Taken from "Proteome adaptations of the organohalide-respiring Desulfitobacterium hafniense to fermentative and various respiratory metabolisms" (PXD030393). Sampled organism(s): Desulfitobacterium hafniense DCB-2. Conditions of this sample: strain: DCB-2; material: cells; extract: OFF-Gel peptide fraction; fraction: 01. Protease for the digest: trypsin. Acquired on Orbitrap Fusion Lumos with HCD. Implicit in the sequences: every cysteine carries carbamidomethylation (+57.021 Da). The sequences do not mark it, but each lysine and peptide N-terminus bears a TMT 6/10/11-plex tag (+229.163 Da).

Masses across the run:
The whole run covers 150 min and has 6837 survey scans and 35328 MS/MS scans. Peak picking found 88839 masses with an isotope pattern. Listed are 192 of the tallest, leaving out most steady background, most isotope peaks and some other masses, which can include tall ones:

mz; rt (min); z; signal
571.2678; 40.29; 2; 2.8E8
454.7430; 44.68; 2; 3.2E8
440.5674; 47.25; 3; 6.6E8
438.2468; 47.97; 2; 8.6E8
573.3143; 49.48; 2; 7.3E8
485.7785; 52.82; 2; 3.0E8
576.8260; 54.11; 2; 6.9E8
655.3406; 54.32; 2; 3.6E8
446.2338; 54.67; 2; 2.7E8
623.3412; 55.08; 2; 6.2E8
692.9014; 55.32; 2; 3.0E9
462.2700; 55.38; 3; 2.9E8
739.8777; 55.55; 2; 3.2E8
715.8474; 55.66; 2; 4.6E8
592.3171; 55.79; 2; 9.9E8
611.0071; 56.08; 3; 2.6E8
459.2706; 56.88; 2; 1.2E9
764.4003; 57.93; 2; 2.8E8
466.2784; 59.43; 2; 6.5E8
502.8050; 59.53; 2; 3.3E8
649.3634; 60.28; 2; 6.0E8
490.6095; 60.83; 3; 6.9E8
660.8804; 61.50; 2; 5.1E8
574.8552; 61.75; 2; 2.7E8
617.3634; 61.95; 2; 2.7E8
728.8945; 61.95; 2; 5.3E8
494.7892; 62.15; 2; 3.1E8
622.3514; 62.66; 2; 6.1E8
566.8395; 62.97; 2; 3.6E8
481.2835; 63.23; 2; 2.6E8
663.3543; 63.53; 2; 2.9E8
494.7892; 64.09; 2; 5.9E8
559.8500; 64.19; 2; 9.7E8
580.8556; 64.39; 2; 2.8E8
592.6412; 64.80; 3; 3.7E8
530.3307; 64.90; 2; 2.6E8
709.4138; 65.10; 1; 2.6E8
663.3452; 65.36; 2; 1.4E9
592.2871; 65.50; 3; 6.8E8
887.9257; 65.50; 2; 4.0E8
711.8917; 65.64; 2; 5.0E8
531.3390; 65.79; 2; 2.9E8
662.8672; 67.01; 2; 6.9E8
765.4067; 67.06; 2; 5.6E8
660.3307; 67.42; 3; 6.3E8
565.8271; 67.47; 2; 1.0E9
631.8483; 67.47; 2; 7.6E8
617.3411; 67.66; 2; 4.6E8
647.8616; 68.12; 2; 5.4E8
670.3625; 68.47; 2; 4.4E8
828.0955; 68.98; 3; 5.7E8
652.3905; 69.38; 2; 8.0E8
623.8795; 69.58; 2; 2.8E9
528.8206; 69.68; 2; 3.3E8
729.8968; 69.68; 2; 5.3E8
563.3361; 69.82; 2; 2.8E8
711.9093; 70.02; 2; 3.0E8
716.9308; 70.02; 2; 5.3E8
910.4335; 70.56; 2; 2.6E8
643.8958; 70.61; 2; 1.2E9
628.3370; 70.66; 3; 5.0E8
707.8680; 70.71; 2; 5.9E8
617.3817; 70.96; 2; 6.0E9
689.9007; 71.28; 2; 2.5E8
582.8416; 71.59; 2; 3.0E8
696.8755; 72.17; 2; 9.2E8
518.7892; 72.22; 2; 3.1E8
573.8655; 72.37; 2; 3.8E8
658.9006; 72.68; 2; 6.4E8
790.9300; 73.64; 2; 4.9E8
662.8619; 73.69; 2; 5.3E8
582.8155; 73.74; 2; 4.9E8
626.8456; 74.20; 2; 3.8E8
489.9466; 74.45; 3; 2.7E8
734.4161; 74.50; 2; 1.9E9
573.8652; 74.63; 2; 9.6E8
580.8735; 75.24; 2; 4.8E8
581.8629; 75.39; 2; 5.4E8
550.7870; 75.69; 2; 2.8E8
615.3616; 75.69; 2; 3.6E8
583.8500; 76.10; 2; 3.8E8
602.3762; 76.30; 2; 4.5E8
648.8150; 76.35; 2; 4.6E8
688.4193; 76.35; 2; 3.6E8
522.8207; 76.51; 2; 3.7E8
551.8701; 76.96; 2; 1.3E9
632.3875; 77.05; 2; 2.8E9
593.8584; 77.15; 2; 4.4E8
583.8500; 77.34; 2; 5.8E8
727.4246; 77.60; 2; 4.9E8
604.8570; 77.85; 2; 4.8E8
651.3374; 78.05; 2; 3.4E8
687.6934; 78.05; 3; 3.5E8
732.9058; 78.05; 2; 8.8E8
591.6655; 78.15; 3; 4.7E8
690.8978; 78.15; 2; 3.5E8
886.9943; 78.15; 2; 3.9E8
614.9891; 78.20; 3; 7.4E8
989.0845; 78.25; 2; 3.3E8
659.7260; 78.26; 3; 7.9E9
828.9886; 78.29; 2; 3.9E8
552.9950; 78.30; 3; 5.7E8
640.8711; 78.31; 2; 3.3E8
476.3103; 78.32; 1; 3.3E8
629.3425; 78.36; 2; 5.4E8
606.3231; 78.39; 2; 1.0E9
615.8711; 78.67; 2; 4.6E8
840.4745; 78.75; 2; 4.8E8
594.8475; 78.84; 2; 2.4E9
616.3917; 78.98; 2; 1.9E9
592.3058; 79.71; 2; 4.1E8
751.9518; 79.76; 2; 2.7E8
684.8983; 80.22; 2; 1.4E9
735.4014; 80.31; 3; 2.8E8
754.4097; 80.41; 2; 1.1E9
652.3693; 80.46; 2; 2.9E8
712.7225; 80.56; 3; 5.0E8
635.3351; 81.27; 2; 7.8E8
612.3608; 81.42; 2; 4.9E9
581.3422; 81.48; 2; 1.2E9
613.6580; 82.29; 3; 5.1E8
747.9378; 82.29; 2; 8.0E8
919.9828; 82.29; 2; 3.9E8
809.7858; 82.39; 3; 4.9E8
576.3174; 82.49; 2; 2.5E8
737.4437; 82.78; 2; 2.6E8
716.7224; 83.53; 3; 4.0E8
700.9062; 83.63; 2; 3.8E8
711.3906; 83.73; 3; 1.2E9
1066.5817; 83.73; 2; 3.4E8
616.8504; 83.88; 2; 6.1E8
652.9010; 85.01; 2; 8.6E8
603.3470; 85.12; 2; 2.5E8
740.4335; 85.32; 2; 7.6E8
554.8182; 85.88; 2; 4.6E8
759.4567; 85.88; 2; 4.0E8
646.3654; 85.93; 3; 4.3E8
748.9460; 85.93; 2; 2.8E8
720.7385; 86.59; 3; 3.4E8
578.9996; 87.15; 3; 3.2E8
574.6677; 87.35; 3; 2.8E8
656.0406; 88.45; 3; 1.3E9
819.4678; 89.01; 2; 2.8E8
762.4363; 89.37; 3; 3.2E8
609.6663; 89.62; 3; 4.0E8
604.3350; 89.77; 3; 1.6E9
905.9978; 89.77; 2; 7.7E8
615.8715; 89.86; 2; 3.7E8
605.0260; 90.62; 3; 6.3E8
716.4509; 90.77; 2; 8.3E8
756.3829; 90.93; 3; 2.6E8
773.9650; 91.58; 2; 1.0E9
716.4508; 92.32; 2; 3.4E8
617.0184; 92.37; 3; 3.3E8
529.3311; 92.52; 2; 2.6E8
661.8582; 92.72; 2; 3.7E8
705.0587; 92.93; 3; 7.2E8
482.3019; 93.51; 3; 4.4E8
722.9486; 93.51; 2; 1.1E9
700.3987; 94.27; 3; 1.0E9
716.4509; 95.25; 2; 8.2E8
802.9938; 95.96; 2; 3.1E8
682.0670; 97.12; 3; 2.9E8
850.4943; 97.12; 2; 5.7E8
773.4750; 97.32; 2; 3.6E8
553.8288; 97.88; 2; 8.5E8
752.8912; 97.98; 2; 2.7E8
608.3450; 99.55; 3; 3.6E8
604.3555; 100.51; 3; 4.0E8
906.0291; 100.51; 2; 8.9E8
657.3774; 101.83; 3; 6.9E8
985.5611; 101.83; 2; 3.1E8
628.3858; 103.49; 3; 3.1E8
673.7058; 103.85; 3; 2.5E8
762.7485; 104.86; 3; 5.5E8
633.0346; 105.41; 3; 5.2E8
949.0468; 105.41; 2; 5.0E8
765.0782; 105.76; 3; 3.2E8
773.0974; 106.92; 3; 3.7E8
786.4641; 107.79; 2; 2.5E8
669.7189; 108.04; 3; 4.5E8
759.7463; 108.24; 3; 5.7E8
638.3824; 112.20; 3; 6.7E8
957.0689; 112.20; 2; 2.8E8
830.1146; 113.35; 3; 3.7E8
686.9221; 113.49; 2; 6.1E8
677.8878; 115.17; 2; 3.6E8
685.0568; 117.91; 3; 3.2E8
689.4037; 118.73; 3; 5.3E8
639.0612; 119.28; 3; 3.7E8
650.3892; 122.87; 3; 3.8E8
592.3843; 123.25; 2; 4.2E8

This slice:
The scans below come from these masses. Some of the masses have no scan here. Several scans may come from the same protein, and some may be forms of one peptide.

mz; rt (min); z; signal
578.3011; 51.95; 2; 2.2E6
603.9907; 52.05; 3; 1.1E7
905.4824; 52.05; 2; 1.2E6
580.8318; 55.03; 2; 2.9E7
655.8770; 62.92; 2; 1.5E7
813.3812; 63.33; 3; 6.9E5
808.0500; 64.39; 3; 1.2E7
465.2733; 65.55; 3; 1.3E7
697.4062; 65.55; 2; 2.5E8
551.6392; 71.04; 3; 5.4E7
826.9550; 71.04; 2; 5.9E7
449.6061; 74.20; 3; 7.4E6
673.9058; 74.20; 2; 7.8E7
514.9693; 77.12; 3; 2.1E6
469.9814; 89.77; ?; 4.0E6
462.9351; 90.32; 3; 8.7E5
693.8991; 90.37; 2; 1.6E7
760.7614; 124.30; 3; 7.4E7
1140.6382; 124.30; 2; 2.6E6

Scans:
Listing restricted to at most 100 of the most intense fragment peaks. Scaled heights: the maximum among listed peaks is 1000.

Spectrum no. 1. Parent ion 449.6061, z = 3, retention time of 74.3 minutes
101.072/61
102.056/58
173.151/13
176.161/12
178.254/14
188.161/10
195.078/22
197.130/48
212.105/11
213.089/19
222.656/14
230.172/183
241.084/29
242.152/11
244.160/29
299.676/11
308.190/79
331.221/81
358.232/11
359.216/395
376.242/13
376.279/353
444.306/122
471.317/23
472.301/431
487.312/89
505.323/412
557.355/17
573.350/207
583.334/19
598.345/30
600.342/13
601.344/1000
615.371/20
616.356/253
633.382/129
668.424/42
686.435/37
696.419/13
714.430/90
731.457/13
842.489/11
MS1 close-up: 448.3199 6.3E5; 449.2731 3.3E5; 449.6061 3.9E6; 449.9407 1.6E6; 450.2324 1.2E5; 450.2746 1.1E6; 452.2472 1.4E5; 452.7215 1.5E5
Proposed peptides:
1. EIEIQEK (confidence 0.99)
Peak annotations:
ion	m/z
y1	376.279
y2	505.323
y3	633.382
b1	359.216
b2	472.301
b3	601.344
b4	714.430
b5	842.489
y2-H2O	487.312
y2-H2O++	244.160
y3-H2O	615.371
y3-NH3	616.356
y3-H2O++	308.190
b3-H2O	583.334
b4-H2O	696.419
a1	331.221
a2	444.306
a3	573.350
a4	686.435
int(IQ)	242.152
imm(Q)	101.072
imm(E)	102.056
whole tag	230.172

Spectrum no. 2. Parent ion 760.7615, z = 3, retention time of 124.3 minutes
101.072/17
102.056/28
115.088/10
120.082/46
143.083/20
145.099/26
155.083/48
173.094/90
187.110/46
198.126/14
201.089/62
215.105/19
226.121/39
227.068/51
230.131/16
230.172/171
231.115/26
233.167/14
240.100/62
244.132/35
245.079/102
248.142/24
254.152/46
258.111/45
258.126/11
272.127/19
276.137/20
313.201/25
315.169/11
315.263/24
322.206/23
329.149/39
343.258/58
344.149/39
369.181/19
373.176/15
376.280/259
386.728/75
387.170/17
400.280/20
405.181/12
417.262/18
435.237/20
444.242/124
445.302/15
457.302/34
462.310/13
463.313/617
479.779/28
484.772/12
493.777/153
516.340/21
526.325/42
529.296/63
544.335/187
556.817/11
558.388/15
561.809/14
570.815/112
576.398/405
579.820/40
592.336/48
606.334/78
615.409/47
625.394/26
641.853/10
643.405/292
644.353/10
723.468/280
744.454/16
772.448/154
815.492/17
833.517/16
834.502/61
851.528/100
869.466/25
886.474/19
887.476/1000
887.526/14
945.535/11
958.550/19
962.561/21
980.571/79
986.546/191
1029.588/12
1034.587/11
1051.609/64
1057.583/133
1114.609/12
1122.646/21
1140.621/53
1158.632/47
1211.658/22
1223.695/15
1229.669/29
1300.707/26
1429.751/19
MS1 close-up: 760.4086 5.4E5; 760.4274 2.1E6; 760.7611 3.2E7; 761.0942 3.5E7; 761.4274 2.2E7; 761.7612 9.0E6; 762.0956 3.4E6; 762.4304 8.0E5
Proposed peptides:
1. IGGSVEDVATAAEQFLSK (confidence 0.99)
Peak annotations:
ion	m/z
y1	376.280
y2	463.313
y3	576.398
y4	723.468
y5	851.528
y6	980.571
y7	1051.609
y8	1122.646
y9	1223.695
b1	343.258
b2	400.280
b3	457.302
b4	544.335
b5	643.405
b6	772.448
b7	887.476
b8	986.546
b9	1057.583
b10	1158.632
b11	1229.669
b12	1300.707
b13	1429.751
y2-H2O	445.302
y3-H2O	558.388
y5-H2O	833.517
y5-NH3	834.502
y5-H2O++	417.262
y6-H2O	962.561
y7-NH3	1034.587
b4-H2O	526.325
b5-H2O	625.394
b7-H2O	869.466
b10-H2O	1140.621
b11-H2O	1211.658
a1	315.263
a4	516.340
a5	615.409
a6	744.454
a8	958.550
a9	1029.588
int(AA-CO)	115.088
int(AA)	143.083
int(AT-CO)	145.099
int(AT-H2O)	155.083
int(AT)	173.094
int(SV)	187.110
int(AE)	201.089
int(DV)	215.105
int(GSV-H2O)	226.121
int(ED-H2O)	227.068
int(EQ-H2O)	240.100
int(GSV)	244.132
int(ED)	245.079
int(QF-CO)	248.142
int(EQ)	258.111
int(AAE)	272.127
int(QF)	276.137
int(ATAA)	315.169
int(AEQ)	329.149
int(VED)	344.149
int(GSVE)	373.176
int(EQF-H2O)	387.170
int(EQF)	405.181
imm(Q)	101.072
imm(E)	102.056
imm(F)	120.082
whole tag	230.172

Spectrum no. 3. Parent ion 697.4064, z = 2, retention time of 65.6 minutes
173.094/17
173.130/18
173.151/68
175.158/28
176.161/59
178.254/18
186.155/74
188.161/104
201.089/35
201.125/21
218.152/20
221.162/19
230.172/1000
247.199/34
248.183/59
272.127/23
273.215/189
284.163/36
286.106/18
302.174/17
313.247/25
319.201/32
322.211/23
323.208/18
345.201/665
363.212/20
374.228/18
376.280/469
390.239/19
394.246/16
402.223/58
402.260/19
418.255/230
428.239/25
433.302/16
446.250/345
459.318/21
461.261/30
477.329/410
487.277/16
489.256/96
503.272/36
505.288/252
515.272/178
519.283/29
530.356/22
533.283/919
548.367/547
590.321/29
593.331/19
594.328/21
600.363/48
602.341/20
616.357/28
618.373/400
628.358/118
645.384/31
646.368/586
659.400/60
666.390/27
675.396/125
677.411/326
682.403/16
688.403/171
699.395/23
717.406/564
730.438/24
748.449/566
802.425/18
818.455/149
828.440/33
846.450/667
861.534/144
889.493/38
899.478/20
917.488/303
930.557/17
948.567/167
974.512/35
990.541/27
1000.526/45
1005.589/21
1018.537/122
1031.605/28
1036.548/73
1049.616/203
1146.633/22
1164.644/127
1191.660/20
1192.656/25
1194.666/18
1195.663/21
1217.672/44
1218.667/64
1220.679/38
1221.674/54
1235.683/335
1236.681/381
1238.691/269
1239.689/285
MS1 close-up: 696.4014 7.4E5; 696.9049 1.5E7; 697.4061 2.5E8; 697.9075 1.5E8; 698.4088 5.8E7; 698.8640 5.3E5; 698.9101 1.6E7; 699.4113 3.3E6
Proposed peptides:
1. DTSIAEATK (confidence 0.99)
Peak annotations:
ion	m/z
y1	376.280
y2	477.329
y3	548.367
y4	677.411
y5	748.449
y6	861.534
y7	948.567
y8	1049.616
b1	345.201
b2	446.250
b3	533.283
b4	646.368
b5	717.406
b6	846.450
b7	917.488
b8	1018.537
y2-H2O	459.318
y3-H2O	530.356
y4-H2O	659.400
y5-H2O	730.438
y7-H2O	930.557
y8-H2O	1031.605
b2-H2O	428.239
b3-H2O	515.272
b4-H2O	628.358
b5-H2O	699.395
b6-H2O	828.440
b7-H2O	899.478
b8-H2O	1000.526
a2	418.255
a3	505.288
a4	618.373
a6	818.455
a7	889.493
a8	990.541
precursor-H2O++	688.403
int(AT)	173.094
int(SI-CO)	173.130
int(AE)	201.089
int(SI)	201.125
int(AEA)	272.127
int(TSI-H2O)	284.163
int(TSI)	302.174
whole tag	230.172

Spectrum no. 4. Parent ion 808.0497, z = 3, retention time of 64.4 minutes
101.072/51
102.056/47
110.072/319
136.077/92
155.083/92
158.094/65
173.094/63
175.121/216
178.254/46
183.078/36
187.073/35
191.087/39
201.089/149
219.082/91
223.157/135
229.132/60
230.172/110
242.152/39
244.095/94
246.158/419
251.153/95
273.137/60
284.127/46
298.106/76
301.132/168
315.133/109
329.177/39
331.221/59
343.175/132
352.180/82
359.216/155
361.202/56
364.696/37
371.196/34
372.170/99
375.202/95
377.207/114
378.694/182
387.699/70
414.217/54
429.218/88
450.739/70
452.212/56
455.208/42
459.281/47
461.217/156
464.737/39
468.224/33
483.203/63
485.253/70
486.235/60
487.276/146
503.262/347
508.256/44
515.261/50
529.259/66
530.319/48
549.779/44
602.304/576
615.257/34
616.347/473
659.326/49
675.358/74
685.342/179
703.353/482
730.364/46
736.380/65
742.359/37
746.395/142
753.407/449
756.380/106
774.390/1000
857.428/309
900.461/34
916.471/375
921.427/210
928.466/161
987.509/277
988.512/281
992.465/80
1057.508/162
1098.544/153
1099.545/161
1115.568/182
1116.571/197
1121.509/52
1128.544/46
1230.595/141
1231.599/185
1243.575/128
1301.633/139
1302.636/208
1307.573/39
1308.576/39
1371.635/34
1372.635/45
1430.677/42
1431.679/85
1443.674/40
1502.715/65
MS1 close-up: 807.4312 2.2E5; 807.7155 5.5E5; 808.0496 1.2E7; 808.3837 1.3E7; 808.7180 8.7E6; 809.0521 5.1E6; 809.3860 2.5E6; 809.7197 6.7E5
Proposed peptides:
1. EQDTAM(ox)AEADQAYHIQEAR (confidence 0.99)
Peak annotations:
ion	m/z
y1	175.121
y2	246.158
y3	375.202
y4	503.262
y5	616.347
y6	753.407
y6++	377.207
y7	916.471
y8	987.509
y9	1115.568
y10	1230.595
y11	1301.633
y12	1430.677
b1	359.216
b2	487.276
b3	602.304
b4	703.353
b5	774.390
b6	921.427
b7	992.465
b8	1121.509
b10	1307.573
y1-NH3	158.094
y2-NH3	229.132
y4-H2O	485.253
y4-NH3	486.235
y6-NH3	736.380
y9-NH3	1098.544
y9-NH3++	549.779
y13-H2O++	742.359
b4-H2O	685.342
b5-H2O	756.380
b6-CH4SO	857.428
b7-CH4SO	928.466
b8-CH4SO	1057.508
b9-CH4SO	1128.544
b10-CH4SO	1243.575
b11-CH4SO	1371.635
a1	331.221
a2	459.281
a4	675.358
a5	746.395
int(TA-H2O)	155.083
int(TA)	173.094
int(AE-H2O)	183.078
int(AD)	187.073
int(AM(ox)-CO)	191.087
int(AE)	201.089
int(AM(ox))	219.082
int(HI-CO)	223.157
int(IQ)	242.152
int(QD)	244.095
int(HI)	251.153
int(YH-CO)	273.137
int(YH)	301.132
int(ADQ)	315.133
int(IQE)	371.196
int(AYH)	372.170
int(YHI)	414.217
int(HIQE)	508.256
imm(Q)	101.072
imm(E)	102.056
imm(H)	110.072
imm(Y)	136.077
whole tag	230.172
y8 iso1	988.512
y9-NH3 iso1	1099.545
y9 iso1	1116.571
y10 iso1	1231.599
y11 iso1	1302.636
b10 iso1	1308.576
b11-CH4SO iso1	1372.635

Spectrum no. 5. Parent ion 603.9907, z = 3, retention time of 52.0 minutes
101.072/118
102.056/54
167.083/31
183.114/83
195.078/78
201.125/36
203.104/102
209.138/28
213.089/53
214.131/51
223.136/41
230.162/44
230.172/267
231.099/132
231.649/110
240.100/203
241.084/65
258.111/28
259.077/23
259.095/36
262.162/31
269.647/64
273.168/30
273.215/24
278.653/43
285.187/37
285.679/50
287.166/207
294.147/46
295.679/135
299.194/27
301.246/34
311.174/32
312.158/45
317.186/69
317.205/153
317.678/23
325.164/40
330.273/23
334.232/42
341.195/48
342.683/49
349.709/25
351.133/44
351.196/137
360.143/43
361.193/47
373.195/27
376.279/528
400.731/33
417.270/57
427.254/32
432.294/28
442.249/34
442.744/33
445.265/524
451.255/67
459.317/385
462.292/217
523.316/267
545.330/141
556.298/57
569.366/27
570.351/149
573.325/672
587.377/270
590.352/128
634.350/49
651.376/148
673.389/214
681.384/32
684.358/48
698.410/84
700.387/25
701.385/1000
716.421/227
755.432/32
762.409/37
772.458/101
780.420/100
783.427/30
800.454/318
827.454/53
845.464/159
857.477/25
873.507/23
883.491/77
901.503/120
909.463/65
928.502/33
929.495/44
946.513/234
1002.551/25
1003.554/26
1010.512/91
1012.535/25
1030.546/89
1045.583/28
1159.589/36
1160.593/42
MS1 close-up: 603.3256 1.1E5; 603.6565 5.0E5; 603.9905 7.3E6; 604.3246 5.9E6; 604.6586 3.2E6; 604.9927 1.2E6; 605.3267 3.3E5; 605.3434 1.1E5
Proposed peptides:
1. SQQQVTEEQM(ox)K (confidence 0.99)
Peak annotations:
ion	m/z
y1	376.279
y2	523.316
y2++	262.162
y3	651.376
y4	780.420
y5	909.463
y6	1010.512
b1	317.205
b2	445.265
b3	573.325
b4	701.385
b5	800.454
b6	901.503
b7	1030.546
b8	1159.589
y2-CH4SO	459.317
y2-CH4SO++	230.162
y3-CH4SO	587.377
y3-NH3	634.350
y3-NH3++	317.678
y4-CH4SO	716.421
y4-H2O	762.409
y5-CH4SO	845.464
y6-CH4SO	946.513
y7-CH4SO	1045.583
b2-H2O	427.254
b3-NH3	556.298
b4-NH3	684.358
b5-NH3	783.427
b6-H2O	883.491
b7-H2O	1012.535
a2	417.270
a3	545.330
a4	673.389
a5	772.458
a6	873.507
a7	1002.551
int(VT-H2O)	183.114
int(VT)	201.125
int(TE-CO)	203.104
int(TE-H2O)	213.089
int(TE)	231.099
int(EQ-H2O)	240.100
int(EE-H2O)	241.084
int(EQ)	258.111
int(EE)	259.095
int(TEE)	360.143
imm(Q)	101.072
imm(E)	102.056
whole tag	230.172
a7 iso1	1003.554
b8 iso1	1160.593

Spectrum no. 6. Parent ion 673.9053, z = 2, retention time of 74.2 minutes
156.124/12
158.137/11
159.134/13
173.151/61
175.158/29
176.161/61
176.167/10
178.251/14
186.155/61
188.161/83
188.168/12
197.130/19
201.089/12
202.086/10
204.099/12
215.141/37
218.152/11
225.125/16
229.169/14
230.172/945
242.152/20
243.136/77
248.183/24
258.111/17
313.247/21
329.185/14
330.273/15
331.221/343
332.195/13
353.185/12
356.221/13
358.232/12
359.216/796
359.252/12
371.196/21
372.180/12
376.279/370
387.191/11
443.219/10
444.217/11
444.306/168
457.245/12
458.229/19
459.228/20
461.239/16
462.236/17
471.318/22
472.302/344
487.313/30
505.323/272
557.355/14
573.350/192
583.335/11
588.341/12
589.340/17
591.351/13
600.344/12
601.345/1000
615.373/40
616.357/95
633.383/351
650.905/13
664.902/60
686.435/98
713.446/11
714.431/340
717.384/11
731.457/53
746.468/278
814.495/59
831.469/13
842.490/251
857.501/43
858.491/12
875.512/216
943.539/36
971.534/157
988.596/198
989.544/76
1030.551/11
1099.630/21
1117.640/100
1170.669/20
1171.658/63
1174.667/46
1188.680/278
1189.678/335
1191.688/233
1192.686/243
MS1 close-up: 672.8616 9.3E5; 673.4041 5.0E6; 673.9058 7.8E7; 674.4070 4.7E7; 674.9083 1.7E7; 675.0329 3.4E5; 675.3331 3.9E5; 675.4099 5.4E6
The same neutral mass as scan 1, at another charge and at about the same time. Recurring here: that scan's b1, b2, b3, b4, b5, y1, y2 and y3.
Proposed peptides:
1. EIEIQEK (confidence 0.99)
Peak annotations:
ion	m/z
y1	376.279
y2	505.323
y3	633.383
y4	746.468
y5	875.512
y6	988.596
b1	359.216
b2	472.302
b3	601.345
b4	714.431
b5	842.490
b6	971.534
y1-NH3	359.252
y2-H2O	487.313
y3-H2O	615.373
y3-NH3	616.357
y5-H2O	857.501
y5-NH3	858.491
b3-H2O	583.335
a1	331.221
a2	444.306
a3	573.350
a4	686.435
a5	814.495
a6	943.539
precursor-H2O++	664.902
int(IE-CO)	215.141
int(IE-H2O)	225.125
int(IQ)	242.152
int(IE)	243.136
int(QE)	258.111
int(EIQ-H2O)	353.185
int(IEI)	356.221
int(EIQ)	371.196
whole tag	230.172

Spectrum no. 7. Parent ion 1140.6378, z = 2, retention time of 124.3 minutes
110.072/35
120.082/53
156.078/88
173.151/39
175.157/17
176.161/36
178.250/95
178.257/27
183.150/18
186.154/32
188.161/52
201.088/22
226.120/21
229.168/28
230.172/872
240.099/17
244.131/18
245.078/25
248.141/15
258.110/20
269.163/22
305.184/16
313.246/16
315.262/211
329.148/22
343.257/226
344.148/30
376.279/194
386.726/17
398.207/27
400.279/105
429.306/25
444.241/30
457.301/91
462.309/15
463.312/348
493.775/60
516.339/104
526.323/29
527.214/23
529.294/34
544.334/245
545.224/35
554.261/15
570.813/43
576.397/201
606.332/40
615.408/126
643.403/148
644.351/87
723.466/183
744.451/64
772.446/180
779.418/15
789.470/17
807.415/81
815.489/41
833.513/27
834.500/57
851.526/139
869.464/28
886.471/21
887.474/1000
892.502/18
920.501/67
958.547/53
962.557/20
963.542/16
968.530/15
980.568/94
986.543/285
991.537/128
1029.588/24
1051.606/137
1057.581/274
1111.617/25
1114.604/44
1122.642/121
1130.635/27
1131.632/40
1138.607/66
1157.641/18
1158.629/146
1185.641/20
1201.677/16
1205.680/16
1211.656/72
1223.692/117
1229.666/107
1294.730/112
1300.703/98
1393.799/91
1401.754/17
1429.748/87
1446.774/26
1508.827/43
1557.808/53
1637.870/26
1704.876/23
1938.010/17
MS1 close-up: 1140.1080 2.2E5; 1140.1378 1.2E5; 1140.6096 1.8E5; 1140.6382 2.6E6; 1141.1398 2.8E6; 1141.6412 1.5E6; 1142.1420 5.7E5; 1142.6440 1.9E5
Same neutral mass as scan 2, in a different charge state and at about the same time. Shared peaks include scan 2's y2, y3, y4, y5, y6, y7, y8 and y9.
Proposed peptides:
1. IGGSVEDVATAAEQFLSK (confidence 0.99)
Peak annotations:
ion	m/z
y1	376.279
y2	463.312
y3	576.397
y4	723.466
y5	851.526
y6	980.568
y7	1051.606
y8	1122.642
y9	1223.692
y10	1294.730
y11	1393.799
y12	1508.827
y13	1637.870
y17	1938.010
b1	343.257
b2	400.279
b3	457.301
b4	544.334
b5	643.403
b6	772.446
b7	887.474
b8	986.543
b9	1057.581
b10	1158.629
b11	1229.666
b12	1300.703
b13	1429.748
b14	1557.808
b15	1704.876
y5-H2O	833.513
y5-NH3	834.500
y6-H2O	962.557
y6-NH3	963.542
y9-H2O	1205.680
b4-H2O	526.323
b7-H2O	869.464
b8-H2O	968.530
b11-H2O	1211.656
a1	315.262
a3	429.306
a4	516.339
a5	615.408
a6	744.451
a8	958.547
a9	1029.588
a10	1130.635
a11	1201.677
a13	1401.754
precursor-H2O++	1131.632
int(AE)	201.088
int(GSV-H2O)	226.120
int(EQ-H2O)	240.099
int(GSV)	244.131
int(ED)	245.078
int(EQ)	258.110
int(AEQ)	329.148
int(VED)	344.148
imm(F)	120.082
whole tag	230.172

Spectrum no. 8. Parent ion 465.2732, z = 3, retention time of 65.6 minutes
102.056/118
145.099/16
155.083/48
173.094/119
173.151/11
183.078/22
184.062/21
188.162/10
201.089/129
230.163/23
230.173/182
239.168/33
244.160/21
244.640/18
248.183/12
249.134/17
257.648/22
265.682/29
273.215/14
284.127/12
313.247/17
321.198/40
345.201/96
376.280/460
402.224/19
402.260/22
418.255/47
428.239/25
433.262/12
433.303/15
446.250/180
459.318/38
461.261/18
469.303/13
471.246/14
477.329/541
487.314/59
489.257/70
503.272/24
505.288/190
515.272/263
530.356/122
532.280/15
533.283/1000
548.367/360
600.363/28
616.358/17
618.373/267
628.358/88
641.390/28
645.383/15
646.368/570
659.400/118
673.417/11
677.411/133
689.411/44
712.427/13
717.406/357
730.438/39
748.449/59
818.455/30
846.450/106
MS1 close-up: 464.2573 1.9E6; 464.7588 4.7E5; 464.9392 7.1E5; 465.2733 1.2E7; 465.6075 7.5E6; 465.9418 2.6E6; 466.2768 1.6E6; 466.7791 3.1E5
The same neutral mass as scan 3, in a different charge state and at about the same time. The peaks in common include that scan's b4, b5, b6, y1, y2, y3, y4 and y5.
Proposed peptides:
1. DTSIAEATK (confidence 0.99)
Peak annotations:
ion	m/z
y1	376.280
y2	477.329
y2++	239.168
y3	548.367
y4	677.411
y5	748.449
b1	345.201
b2	446.250
b3	533.283
b4	646.368
b5	717.406
b6	846.450
y2-H2O	459.318
y2-H2O++	230.163
y3-H2O	530.356
y3-H2O++	265.682
y4-H2O	659.400
y5-H2O	730.438
b2-H2O	428.239
b3-H2O	515.272
b4-H2O	628.358
a2	418.255
a3	505.288
a4	618.373
a5	689.411
a6	818.455
int(AT-CO)	145.099
int(AT-H2O)	155.083
int(AT)	173.094
int(AE-H2O)	183.078
int(AE)	201.089
imm(E)	102.056
whole tag	230.173

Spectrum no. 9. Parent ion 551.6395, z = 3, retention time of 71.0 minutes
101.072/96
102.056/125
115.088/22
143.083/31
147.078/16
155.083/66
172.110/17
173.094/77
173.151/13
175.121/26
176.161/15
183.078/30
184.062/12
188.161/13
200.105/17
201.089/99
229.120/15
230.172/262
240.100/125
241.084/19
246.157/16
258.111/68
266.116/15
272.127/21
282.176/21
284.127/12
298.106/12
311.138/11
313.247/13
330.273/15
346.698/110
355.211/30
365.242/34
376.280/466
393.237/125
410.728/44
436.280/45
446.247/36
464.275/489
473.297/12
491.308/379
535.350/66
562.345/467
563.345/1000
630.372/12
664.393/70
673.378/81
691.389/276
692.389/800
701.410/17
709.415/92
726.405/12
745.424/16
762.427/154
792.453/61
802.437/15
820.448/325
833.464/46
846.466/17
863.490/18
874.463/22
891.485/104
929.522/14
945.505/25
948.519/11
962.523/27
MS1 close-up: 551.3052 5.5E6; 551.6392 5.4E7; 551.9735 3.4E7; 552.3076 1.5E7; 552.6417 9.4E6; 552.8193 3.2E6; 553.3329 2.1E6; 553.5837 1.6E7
Proposed peptides:
1. YAVEQAAEADK (confidence 0.99)
Peak annotations:
ion	m/z
y1	376.280
y2	491.308
y2++	246.157
y3	562.345
y4	691.389
y5	762.427
y6	833.464
b1	393.237
b2	464.275
b3	563.345
b4	692.389
b5	820.448
b6	891.485
b7	962.523
y2-H2O	473.297
y4-H2O	673.378
b5-H2O	802.437
b6-NH3	874.463
b7-NH3	945.505
a1	365.242
a2	436.280
a3	535.350
a4	664.393
a5	792.453
a6	863.490
int(AA-CO)	115.088
int(AA)	143.083
int(QA-CO)	172.110
int(AE-CO)	173.094
int(AE-H2O)	183.078
int(QA)	200.105
int(AE)	201.089
int(VE)	229.120
int(EQ-H2O)	240.100
int(EQ)	258.111
int(AAE)	272.127
imm(Q)	101.072
imm(E)	102.056
whole tag	230.172

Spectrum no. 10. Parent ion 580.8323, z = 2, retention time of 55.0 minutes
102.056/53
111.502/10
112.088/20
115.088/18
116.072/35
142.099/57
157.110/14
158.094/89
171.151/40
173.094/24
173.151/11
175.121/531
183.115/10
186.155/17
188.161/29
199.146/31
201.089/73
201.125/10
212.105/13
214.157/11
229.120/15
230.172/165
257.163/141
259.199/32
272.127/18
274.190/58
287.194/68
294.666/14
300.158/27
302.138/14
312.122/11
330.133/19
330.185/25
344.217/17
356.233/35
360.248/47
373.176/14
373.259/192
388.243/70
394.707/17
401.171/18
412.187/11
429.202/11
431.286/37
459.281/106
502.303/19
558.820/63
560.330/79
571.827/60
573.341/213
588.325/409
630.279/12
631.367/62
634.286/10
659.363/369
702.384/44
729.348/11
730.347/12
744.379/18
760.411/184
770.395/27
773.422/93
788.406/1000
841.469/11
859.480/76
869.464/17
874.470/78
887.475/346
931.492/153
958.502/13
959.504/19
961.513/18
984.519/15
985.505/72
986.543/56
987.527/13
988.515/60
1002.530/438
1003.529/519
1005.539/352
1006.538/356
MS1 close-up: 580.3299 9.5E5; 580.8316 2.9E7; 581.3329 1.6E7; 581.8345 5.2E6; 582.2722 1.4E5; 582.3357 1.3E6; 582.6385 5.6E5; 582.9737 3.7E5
Proposed peptides:
1. GTAEAEVVR (confidence 0.99)
Peak annotations:
ion	m/z
y1	175.121
y2	274.190
y3	373.259
y4	502.303
y5	573.341
y6	702.384
y7	773.422
y8	874.470
b1	287.194
b2	388.243
b3	459.281
b4	588.325
b5	659.363
b6	788.406
b7	887.475
b8	986.543
y1-H2O	157.110
y1-NH3	158.094
y2-NH3	257.163
y3-NH3	356.233
b6-H2O	770.395
b7-H2O	869.464
a1	259.199
a2	360.248
a3	431.286
a4	560.330
a5	631.367
a6	760.411
a7	859.480
precursor-H2O++	571.827
int(VV-CO)	171.151
int(TA)	173.094
int(VV)	199.146
int(AE)	201.089
int(EV-CO)	201.125
int(EV)	229.120
int(AEA)	272.127
int(AEV)	300.158
int(TAE)	302.138
int(EAE-H2O)	312.122
int(EAE)	330.133
int(TAEA)	373.176
int(AEAE)	401.171
int(EAEV)	429.202
imm(E)	102.056
imm(R-NH3)	112.088
whole tag	230.172

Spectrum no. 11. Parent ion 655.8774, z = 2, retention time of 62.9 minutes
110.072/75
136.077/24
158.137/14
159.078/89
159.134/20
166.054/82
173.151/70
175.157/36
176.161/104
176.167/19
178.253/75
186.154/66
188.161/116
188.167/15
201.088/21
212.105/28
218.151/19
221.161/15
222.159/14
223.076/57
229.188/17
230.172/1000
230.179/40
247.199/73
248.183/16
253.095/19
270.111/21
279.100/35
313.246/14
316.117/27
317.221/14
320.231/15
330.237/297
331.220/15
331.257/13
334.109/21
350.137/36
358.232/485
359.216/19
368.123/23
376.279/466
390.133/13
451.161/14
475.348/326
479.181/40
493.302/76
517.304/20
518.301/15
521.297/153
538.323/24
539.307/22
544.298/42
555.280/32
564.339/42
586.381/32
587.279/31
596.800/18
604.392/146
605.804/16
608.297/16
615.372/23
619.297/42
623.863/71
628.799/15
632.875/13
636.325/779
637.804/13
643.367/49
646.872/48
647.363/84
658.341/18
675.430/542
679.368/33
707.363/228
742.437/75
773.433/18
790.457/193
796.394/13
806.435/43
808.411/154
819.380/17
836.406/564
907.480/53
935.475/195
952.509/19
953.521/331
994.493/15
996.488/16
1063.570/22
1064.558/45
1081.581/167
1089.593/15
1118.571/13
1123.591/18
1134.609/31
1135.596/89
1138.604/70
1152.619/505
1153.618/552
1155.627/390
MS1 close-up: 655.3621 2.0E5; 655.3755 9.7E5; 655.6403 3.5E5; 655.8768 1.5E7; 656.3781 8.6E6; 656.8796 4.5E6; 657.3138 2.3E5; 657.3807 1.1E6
Proposed peptides:
1. QYDAEVK (confidence 0.99)
Peak annotations:
ion	m/z
y1	376.279
y2	475.348
y3	604.392
y4	675.430
y5	790.457
y6	953.521
b1	358.232
b2	521.297
b3	636.325
b4	707.363
b5	836.406
b6	935.475
y3-H2O	586.381
y5-NH3	773.433
b3-NH3	619.297
b5-NH3	819.380
a1	330.237
a2	493.302
a4	679.368
a5	808.411
a6	907.480
precursor-H2O++	646.872
precursor-NH3++	647.363
int(AE)	201.088
int(YD)	279.100
int(DAE)	316.117
int(YDA)	350.137
int(YDAE)	479.181
imm(Y)	136.077
whole tag	230.172

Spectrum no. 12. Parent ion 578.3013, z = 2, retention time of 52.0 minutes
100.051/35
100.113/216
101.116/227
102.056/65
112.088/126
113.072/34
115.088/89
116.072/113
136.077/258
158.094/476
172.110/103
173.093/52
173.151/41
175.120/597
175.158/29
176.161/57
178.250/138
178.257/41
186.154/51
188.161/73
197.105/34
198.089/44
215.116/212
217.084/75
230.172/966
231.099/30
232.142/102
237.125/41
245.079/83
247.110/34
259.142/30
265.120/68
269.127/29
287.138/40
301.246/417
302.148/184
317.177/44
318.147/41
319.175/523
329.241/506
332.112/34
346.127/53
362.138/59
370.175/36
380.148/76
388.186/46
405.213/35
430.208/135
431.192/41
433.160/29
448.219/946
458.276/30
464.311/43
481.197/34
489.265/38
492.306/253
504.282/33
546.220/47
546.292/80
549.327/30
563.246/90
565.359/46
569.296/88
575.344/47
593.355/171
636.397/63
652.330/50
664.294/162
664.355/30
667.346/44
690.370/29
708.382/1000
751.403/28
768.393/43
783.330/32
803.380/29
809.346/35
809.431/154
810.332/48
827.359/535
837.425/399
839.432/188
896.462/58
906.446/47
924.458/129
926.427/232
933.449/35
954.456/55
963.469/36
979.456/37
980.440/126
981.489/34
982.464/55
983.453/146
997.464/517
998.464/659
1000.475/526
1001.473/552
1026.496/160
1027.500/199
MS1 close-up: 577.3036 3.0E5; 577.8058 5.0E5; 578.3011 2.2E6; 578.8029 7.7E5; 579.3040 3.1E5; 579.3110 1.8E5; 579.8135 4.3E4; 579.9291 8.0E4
Proposed peptides:
1. VYTDESGR (confidence 0.99)
Peak annotations:
ion	m/z
y1	175.120
y2	232.142
y3	319.175
y4	448.219
y5	563.246
y6	664.294
y7	827.359
b1	329.241
b2	492.306
b3	593.355
b4	708.382
b5	837.425
b6	924.458
b7	981.489
y1-NH3	158.094
y2-NH3	215.116
y3-NH3	302.148
y4-H2O	430.208
y4-NH3	431.192
y5-NH3	546.220
y7-H2O	809.346
y7-NH3	810.332
b3-H2O	575.344
b4-H2O	690.370
b6-H2O	906.446
b7-H2O	963.469
a1	301.246
a2	464.311
a3	565.359
a5	809.431
a6	896.462
precursor-H2O++	569.296
int(TD)	217.084
int(YT-CO)	237.125
int(DE)	245.079
int(YT-H2O)	247.110
int(YT)	265.120
int(DES)	332.112
int(TDE)	346.127
int(YTD-H2O)	362.138
int(YTD)	380.148
int(TDES)	433.160
imm(E)	102.056
imm(R-NH3)	112.088
imm(Y)	136.077
whole tag	230.172

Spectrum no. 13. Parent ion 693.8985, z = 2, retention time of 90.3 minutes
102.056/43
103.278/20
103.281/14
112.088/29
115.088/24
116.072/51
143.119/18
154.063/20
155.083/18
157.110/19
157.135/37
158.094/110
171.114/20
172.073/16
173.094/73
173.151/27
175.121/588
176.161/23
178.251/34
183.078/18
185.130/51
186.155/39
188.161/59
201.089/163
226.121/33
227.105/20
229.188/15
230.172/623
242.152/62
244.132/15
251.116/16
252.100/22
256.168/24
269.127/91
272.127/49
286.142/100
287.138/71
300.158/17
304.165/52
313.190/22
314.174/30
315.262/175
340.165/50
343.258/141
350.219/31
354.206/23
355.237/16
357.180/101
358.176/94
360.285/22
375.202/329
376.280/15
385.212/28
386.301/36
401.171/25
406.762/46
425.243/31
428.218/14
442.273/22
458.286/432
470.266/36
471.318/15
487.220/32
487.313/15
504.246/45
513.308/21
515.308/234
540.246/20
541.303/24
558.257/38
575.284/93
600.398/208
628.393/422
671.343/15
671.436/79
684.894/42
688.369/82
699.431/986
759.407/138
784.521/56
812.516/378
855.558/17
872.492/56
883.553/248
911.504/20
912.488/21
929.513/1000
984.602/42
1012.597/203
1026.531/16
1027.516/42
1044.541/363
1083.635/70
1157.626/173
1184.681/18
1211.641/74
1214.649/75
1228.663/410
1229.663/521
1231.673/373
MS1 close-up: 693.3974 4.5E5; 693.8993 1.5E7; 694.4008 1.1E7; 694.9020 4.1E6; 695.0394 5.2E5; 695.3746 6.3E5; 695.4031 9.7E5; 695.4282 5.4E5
Proposed peptides:
1. LDGLAIAEAER (confidence 0.99)
Peak annotations:
ion	m/z
y1	175.121
y2	304.165
y3	375.202
y4	504.246
y5	575.284
y6	688.369
y7	759.407
y8	872.492
y9	929.513
y10	1044.541
b1	343.258
b2	458.286
b3	515.308
b4	628.393
b5	699.431
b6	812.516
b7	883.553
b8	1012.597
b9	1083.635
y1-H2O	157.110
y1-NH3	158.094
y2-NH3	287.138
y3-NH3	358.176
y4-NH3	487.220
y5-NH3	558.257
y6-NH3	671.343
y9-H2O	911.504
y9-NH3	912.488
y10-H2O	1026.531
y10-NH3	1027.516
a1	315.262
a3	487.313
a4	600.398
a5	671.436
a6	784.521
a7	855.558
a8	984.602
precursor-H2O++	684.894
int(GL-CO)	143.119
int(LA-CO)	157.135
int(GL)	171.114
int(AE-CO)	173.094
int(AE-H2O)	183.078
int(LA)	185.130
int(AE)	201.089
int(GLA)	242.152
int(AIA)	256.168
int(AEA)	272.127
int(DGL)	286.142
int(IAE)	314.174
int(GLAI)	355.237
int(DGLA)	357.180
int(AIAE)	385.212
int(AEAE)	401.171
imm(E)	102.056
imm(R-NH3)	112.088
whole tag	230.172

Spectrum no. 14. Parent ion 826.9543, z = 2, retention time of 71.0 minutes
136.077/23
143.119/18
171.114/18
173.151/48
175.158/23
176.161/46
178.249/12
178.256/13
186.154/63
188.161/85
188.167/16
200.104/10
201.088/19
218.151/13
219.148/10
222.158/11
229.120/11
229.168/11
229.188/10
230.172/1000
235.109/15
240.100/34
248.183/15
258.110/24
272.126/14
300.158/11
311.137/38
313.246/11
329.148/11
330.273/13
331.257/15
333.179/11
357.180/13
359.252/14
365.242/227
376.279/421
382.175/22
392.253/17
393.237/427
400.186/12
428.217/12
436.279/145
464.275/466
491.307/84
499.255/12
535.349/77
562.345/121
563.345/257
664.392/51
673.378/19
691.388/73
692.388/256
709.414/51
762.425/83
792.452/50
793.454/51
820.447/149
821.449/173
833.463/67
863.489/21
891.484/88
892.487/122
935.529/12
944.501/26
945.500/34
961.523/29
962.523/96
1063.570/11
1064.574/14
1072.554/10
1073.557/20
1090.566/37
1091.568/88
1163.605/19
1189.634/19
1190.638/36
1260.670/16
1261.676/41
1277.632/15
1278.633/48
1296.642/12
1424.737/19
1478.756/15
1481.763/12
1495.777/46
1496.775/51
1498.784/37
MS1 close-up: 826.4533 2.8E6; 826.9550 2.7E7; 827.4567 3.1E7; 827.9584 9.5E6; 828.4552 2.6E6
The same neutral mass as scan 9, in a different charge state and at about the same time. The peaks in common include scan 9's b6, b7, y1, y2, y3, y4, y5 and y6.
Proposed peptides:
1. YAVEQAAEADK (confidence 0.99)
Peak annotations:
ion	m/z
y1	376.279
y2	491.307
y3	562.345
y4	691.388
y5	762.425
y6	833.463
y7	961.523
y8	1090.566
y9	1189.634
y10	1260.670
b1	393.237
b2	464.275
b3	563.345
b4	692.388
b5	820.447
b6	891.484
b7	962.523
b8	1091.568
b10	1277.632
y1-NH3	359.252
y4-H2O	673.378
y8-H2O	1072.554
b7-NH3	945.500
b8-H2O	1073.557
a1	365.242
a2	436.279
a3	535.349
a4	664.392
a5	792.452
a6	863.489
a8	1063.570
int(AV-CO)	143.119
int(AV)	171.114
int(QA)	200.104
int(AE)	201.088
int(VE)	229.120
int(EQ-H2O)	240.100
int(EQ)	258.110
int(AAE)	272.126
int(AVE)	300.158
int(EQA-H2O)	311.137
int(EQA)	329.148
int(VEQ)	357.180
int(EQAA)	400.186
int(AVEQ)	428.217
imm(Y)	136.077
whole tag	230.172
a8 iso1	1064.574

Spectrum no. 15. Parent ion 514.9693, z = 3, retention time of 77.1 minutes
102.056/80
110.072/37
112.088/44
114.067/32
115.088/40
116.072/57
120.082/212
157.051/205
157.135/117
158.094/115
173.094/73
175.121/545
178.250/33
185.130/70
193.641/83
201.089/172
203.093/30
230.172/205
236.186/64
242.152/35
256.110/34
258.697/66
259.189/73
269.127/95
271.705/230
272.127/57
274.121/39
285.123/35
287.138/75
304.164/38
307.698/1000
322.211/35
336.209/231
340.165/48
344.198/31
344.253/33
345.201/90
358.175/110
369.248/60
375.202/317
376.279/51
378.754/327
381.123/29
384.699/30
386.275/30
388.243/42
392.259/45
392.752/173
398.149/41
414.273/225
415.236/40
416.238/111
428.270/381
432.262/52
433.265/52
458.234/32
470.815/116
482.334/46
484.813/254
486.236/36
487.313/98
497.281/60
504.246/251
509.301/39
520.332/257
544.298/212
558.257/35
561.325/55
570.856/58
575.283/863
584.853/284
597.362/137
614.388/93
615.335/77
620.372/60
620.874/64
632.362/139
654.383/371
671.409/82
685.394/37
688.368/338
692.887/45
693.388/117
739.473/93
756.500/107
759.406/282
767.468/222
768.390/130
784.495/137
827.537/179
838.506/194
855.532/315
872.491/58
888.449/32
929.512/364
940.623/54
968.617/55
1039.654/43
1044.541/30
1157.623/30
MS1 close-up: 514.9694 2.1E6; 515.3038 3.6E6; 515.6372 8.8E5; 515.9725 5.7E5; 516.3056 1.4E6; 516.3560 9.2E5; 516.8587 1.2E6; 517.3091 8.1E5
Relative to scan 13, this peptide measures about 156.10 Da heavier. Recurring here: that scan's y3, y4, y5, y6, y7, y8, y9 and y10. Moved by the same mass: scan 13's b2 to 614.388 (b3 here), b3 to 671.409 (b4 here), b4 to 784.495 (b5 here), b5 to 855.532 (b6 here), b6 to 968.617 (b7 here).
Proposed peptides:
1. RLDGLAIAEAER (confidence 0.99)
Peak annotations:
ion	m/z
y1	175.121
y2	304.164
y3	375.202
y4	504.246
y5	575.283
y6	688.368
y7	759.406
y8	872.491
y9	929.512
y10	1044.541
y11	1157.623
b1	386.275
b1++	193.641
b3	614.388
b3++	307.698
b4	671.409
b4++	336.209
b5	784.495
b5++	392.752
b6	855.532
b6++	428.270
b7	968.617
b7++	484.813
b8	1039.654
b8++	520.332
b9++	584.853
b10++	620.372
y1-NH3	158.094
y2-NH3	287.138
y3-NH3	358.175
y4-H2O	486.236
y5-NH3	558.257
b2-NH3	482.334
b3-NH3	597.362
b4-NH3	654.383
b5-NH3	767.468
b6-NH3	838.506
a5	756.500
a6	827.537
a7	940.623
int(LA-CO)	157.135
int(AE-CO)	173.094
int(LA)	185.130
int(AE)	201.089
int(GLA)	242.152
int(AEA)	272.127
imm(E)	102.056
imm(R-NH3)	112.088
whole tag	230.172
b10++ iso1	620.874

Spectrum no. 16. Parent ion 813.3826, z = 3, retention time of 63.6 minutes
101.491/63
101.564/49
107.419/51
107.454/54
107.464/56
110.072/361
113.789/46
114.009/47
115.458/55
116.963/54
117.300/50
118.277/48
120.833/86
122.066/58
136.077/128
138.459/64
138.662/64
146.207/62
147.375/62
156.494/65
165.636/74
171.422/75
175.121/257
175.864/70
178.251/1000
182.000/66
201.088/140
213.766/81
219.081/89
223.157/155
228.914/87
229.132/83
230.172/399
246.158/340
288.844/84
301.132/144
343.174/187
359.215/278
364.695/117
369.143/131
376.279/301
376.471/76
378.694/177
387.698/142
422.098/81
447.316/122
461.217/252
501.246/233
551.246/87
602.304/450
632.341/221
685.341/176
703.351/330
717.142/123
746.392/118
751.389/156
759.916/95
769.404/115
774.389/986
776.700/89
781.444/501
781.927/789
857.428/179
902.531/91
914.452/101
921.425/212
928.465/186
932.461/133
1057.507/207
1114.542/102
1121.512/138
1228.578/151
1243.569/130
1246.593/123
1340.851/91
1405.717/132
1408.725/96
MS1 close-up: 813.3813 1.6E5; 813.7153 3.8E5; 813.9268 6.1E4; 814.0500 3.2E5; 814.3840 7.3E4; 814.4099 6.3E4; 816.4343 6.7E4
Proposed peptides: none found

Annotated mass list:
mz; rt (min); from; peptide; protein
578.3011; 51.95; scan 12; VYTDESGR; Band 7 protein (B8G2I2)
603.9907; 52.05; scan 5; SQQQVTEEQM(ox)K; Band 7 protein (B8G2I2)
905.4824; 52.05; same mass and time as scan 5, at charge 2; SQQQVTEEQM(ox)K; Band 7 protein (B8G2I2)
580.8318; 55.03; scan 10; GTAEAEVVR; Band 7 protein (B8G2I2)
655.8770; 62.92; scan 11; QYDAEVK; Band 7 protein (B8G2I2)
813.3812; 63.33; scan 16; not assigned; -
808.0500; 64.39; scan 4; EQDTAM(ox)AEADQAYHIQEAR; Band 7 protein (B8G2I2)
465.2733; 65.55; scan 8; DTSIAEATK; Band 7 protein (B8G2I2)
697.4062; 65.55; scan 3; DTSIAEATK; Band 7 protein (B8G2I2)
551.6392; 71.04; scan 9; YAVEQAAEADK; Band 7 protein (B8G2I2)
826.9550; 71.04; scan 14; YAVEQAAEADK; Band 7 protein (B8G2I2)
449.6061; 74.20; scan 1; EIEIQEK; Band 7 protein (B8G2I2)
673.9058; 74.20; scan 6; EIEIQEK; Band 7 protein (B8G2I2)
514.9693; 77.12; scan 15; RLDGLAIAEAER; Band 7 protein (B8G2I2)
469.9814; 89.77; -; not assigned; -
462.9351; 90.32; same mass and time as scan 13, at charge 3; LDGLAIAEAER; Band 7 protein (B8G2I2)
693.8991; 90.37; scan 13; LDGLAIAEAER; Band 7 protein (B8G2I2)
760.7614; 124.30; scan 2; IGGSVEDVATAAEQFLSK; Band 7 protein (B8G2I2)
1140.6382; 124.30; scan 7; IGGSVEDVATAAEQFLSK; Band 7 protein (B8G2I2)

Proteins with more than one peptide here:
- Scans 1, 2, 3, 4, 5, 6, 7, 8, 9, 10, 11, 12, 13, 14 and 15: 11 peptides of Band 7 protein (Dhaf_3314, B8G2I2). These scans cover residues 47-54, 108-125, 240-248, 260-289, 298-304, 312-318, 326-336, 362-373 and 376-384 of its 495 residues.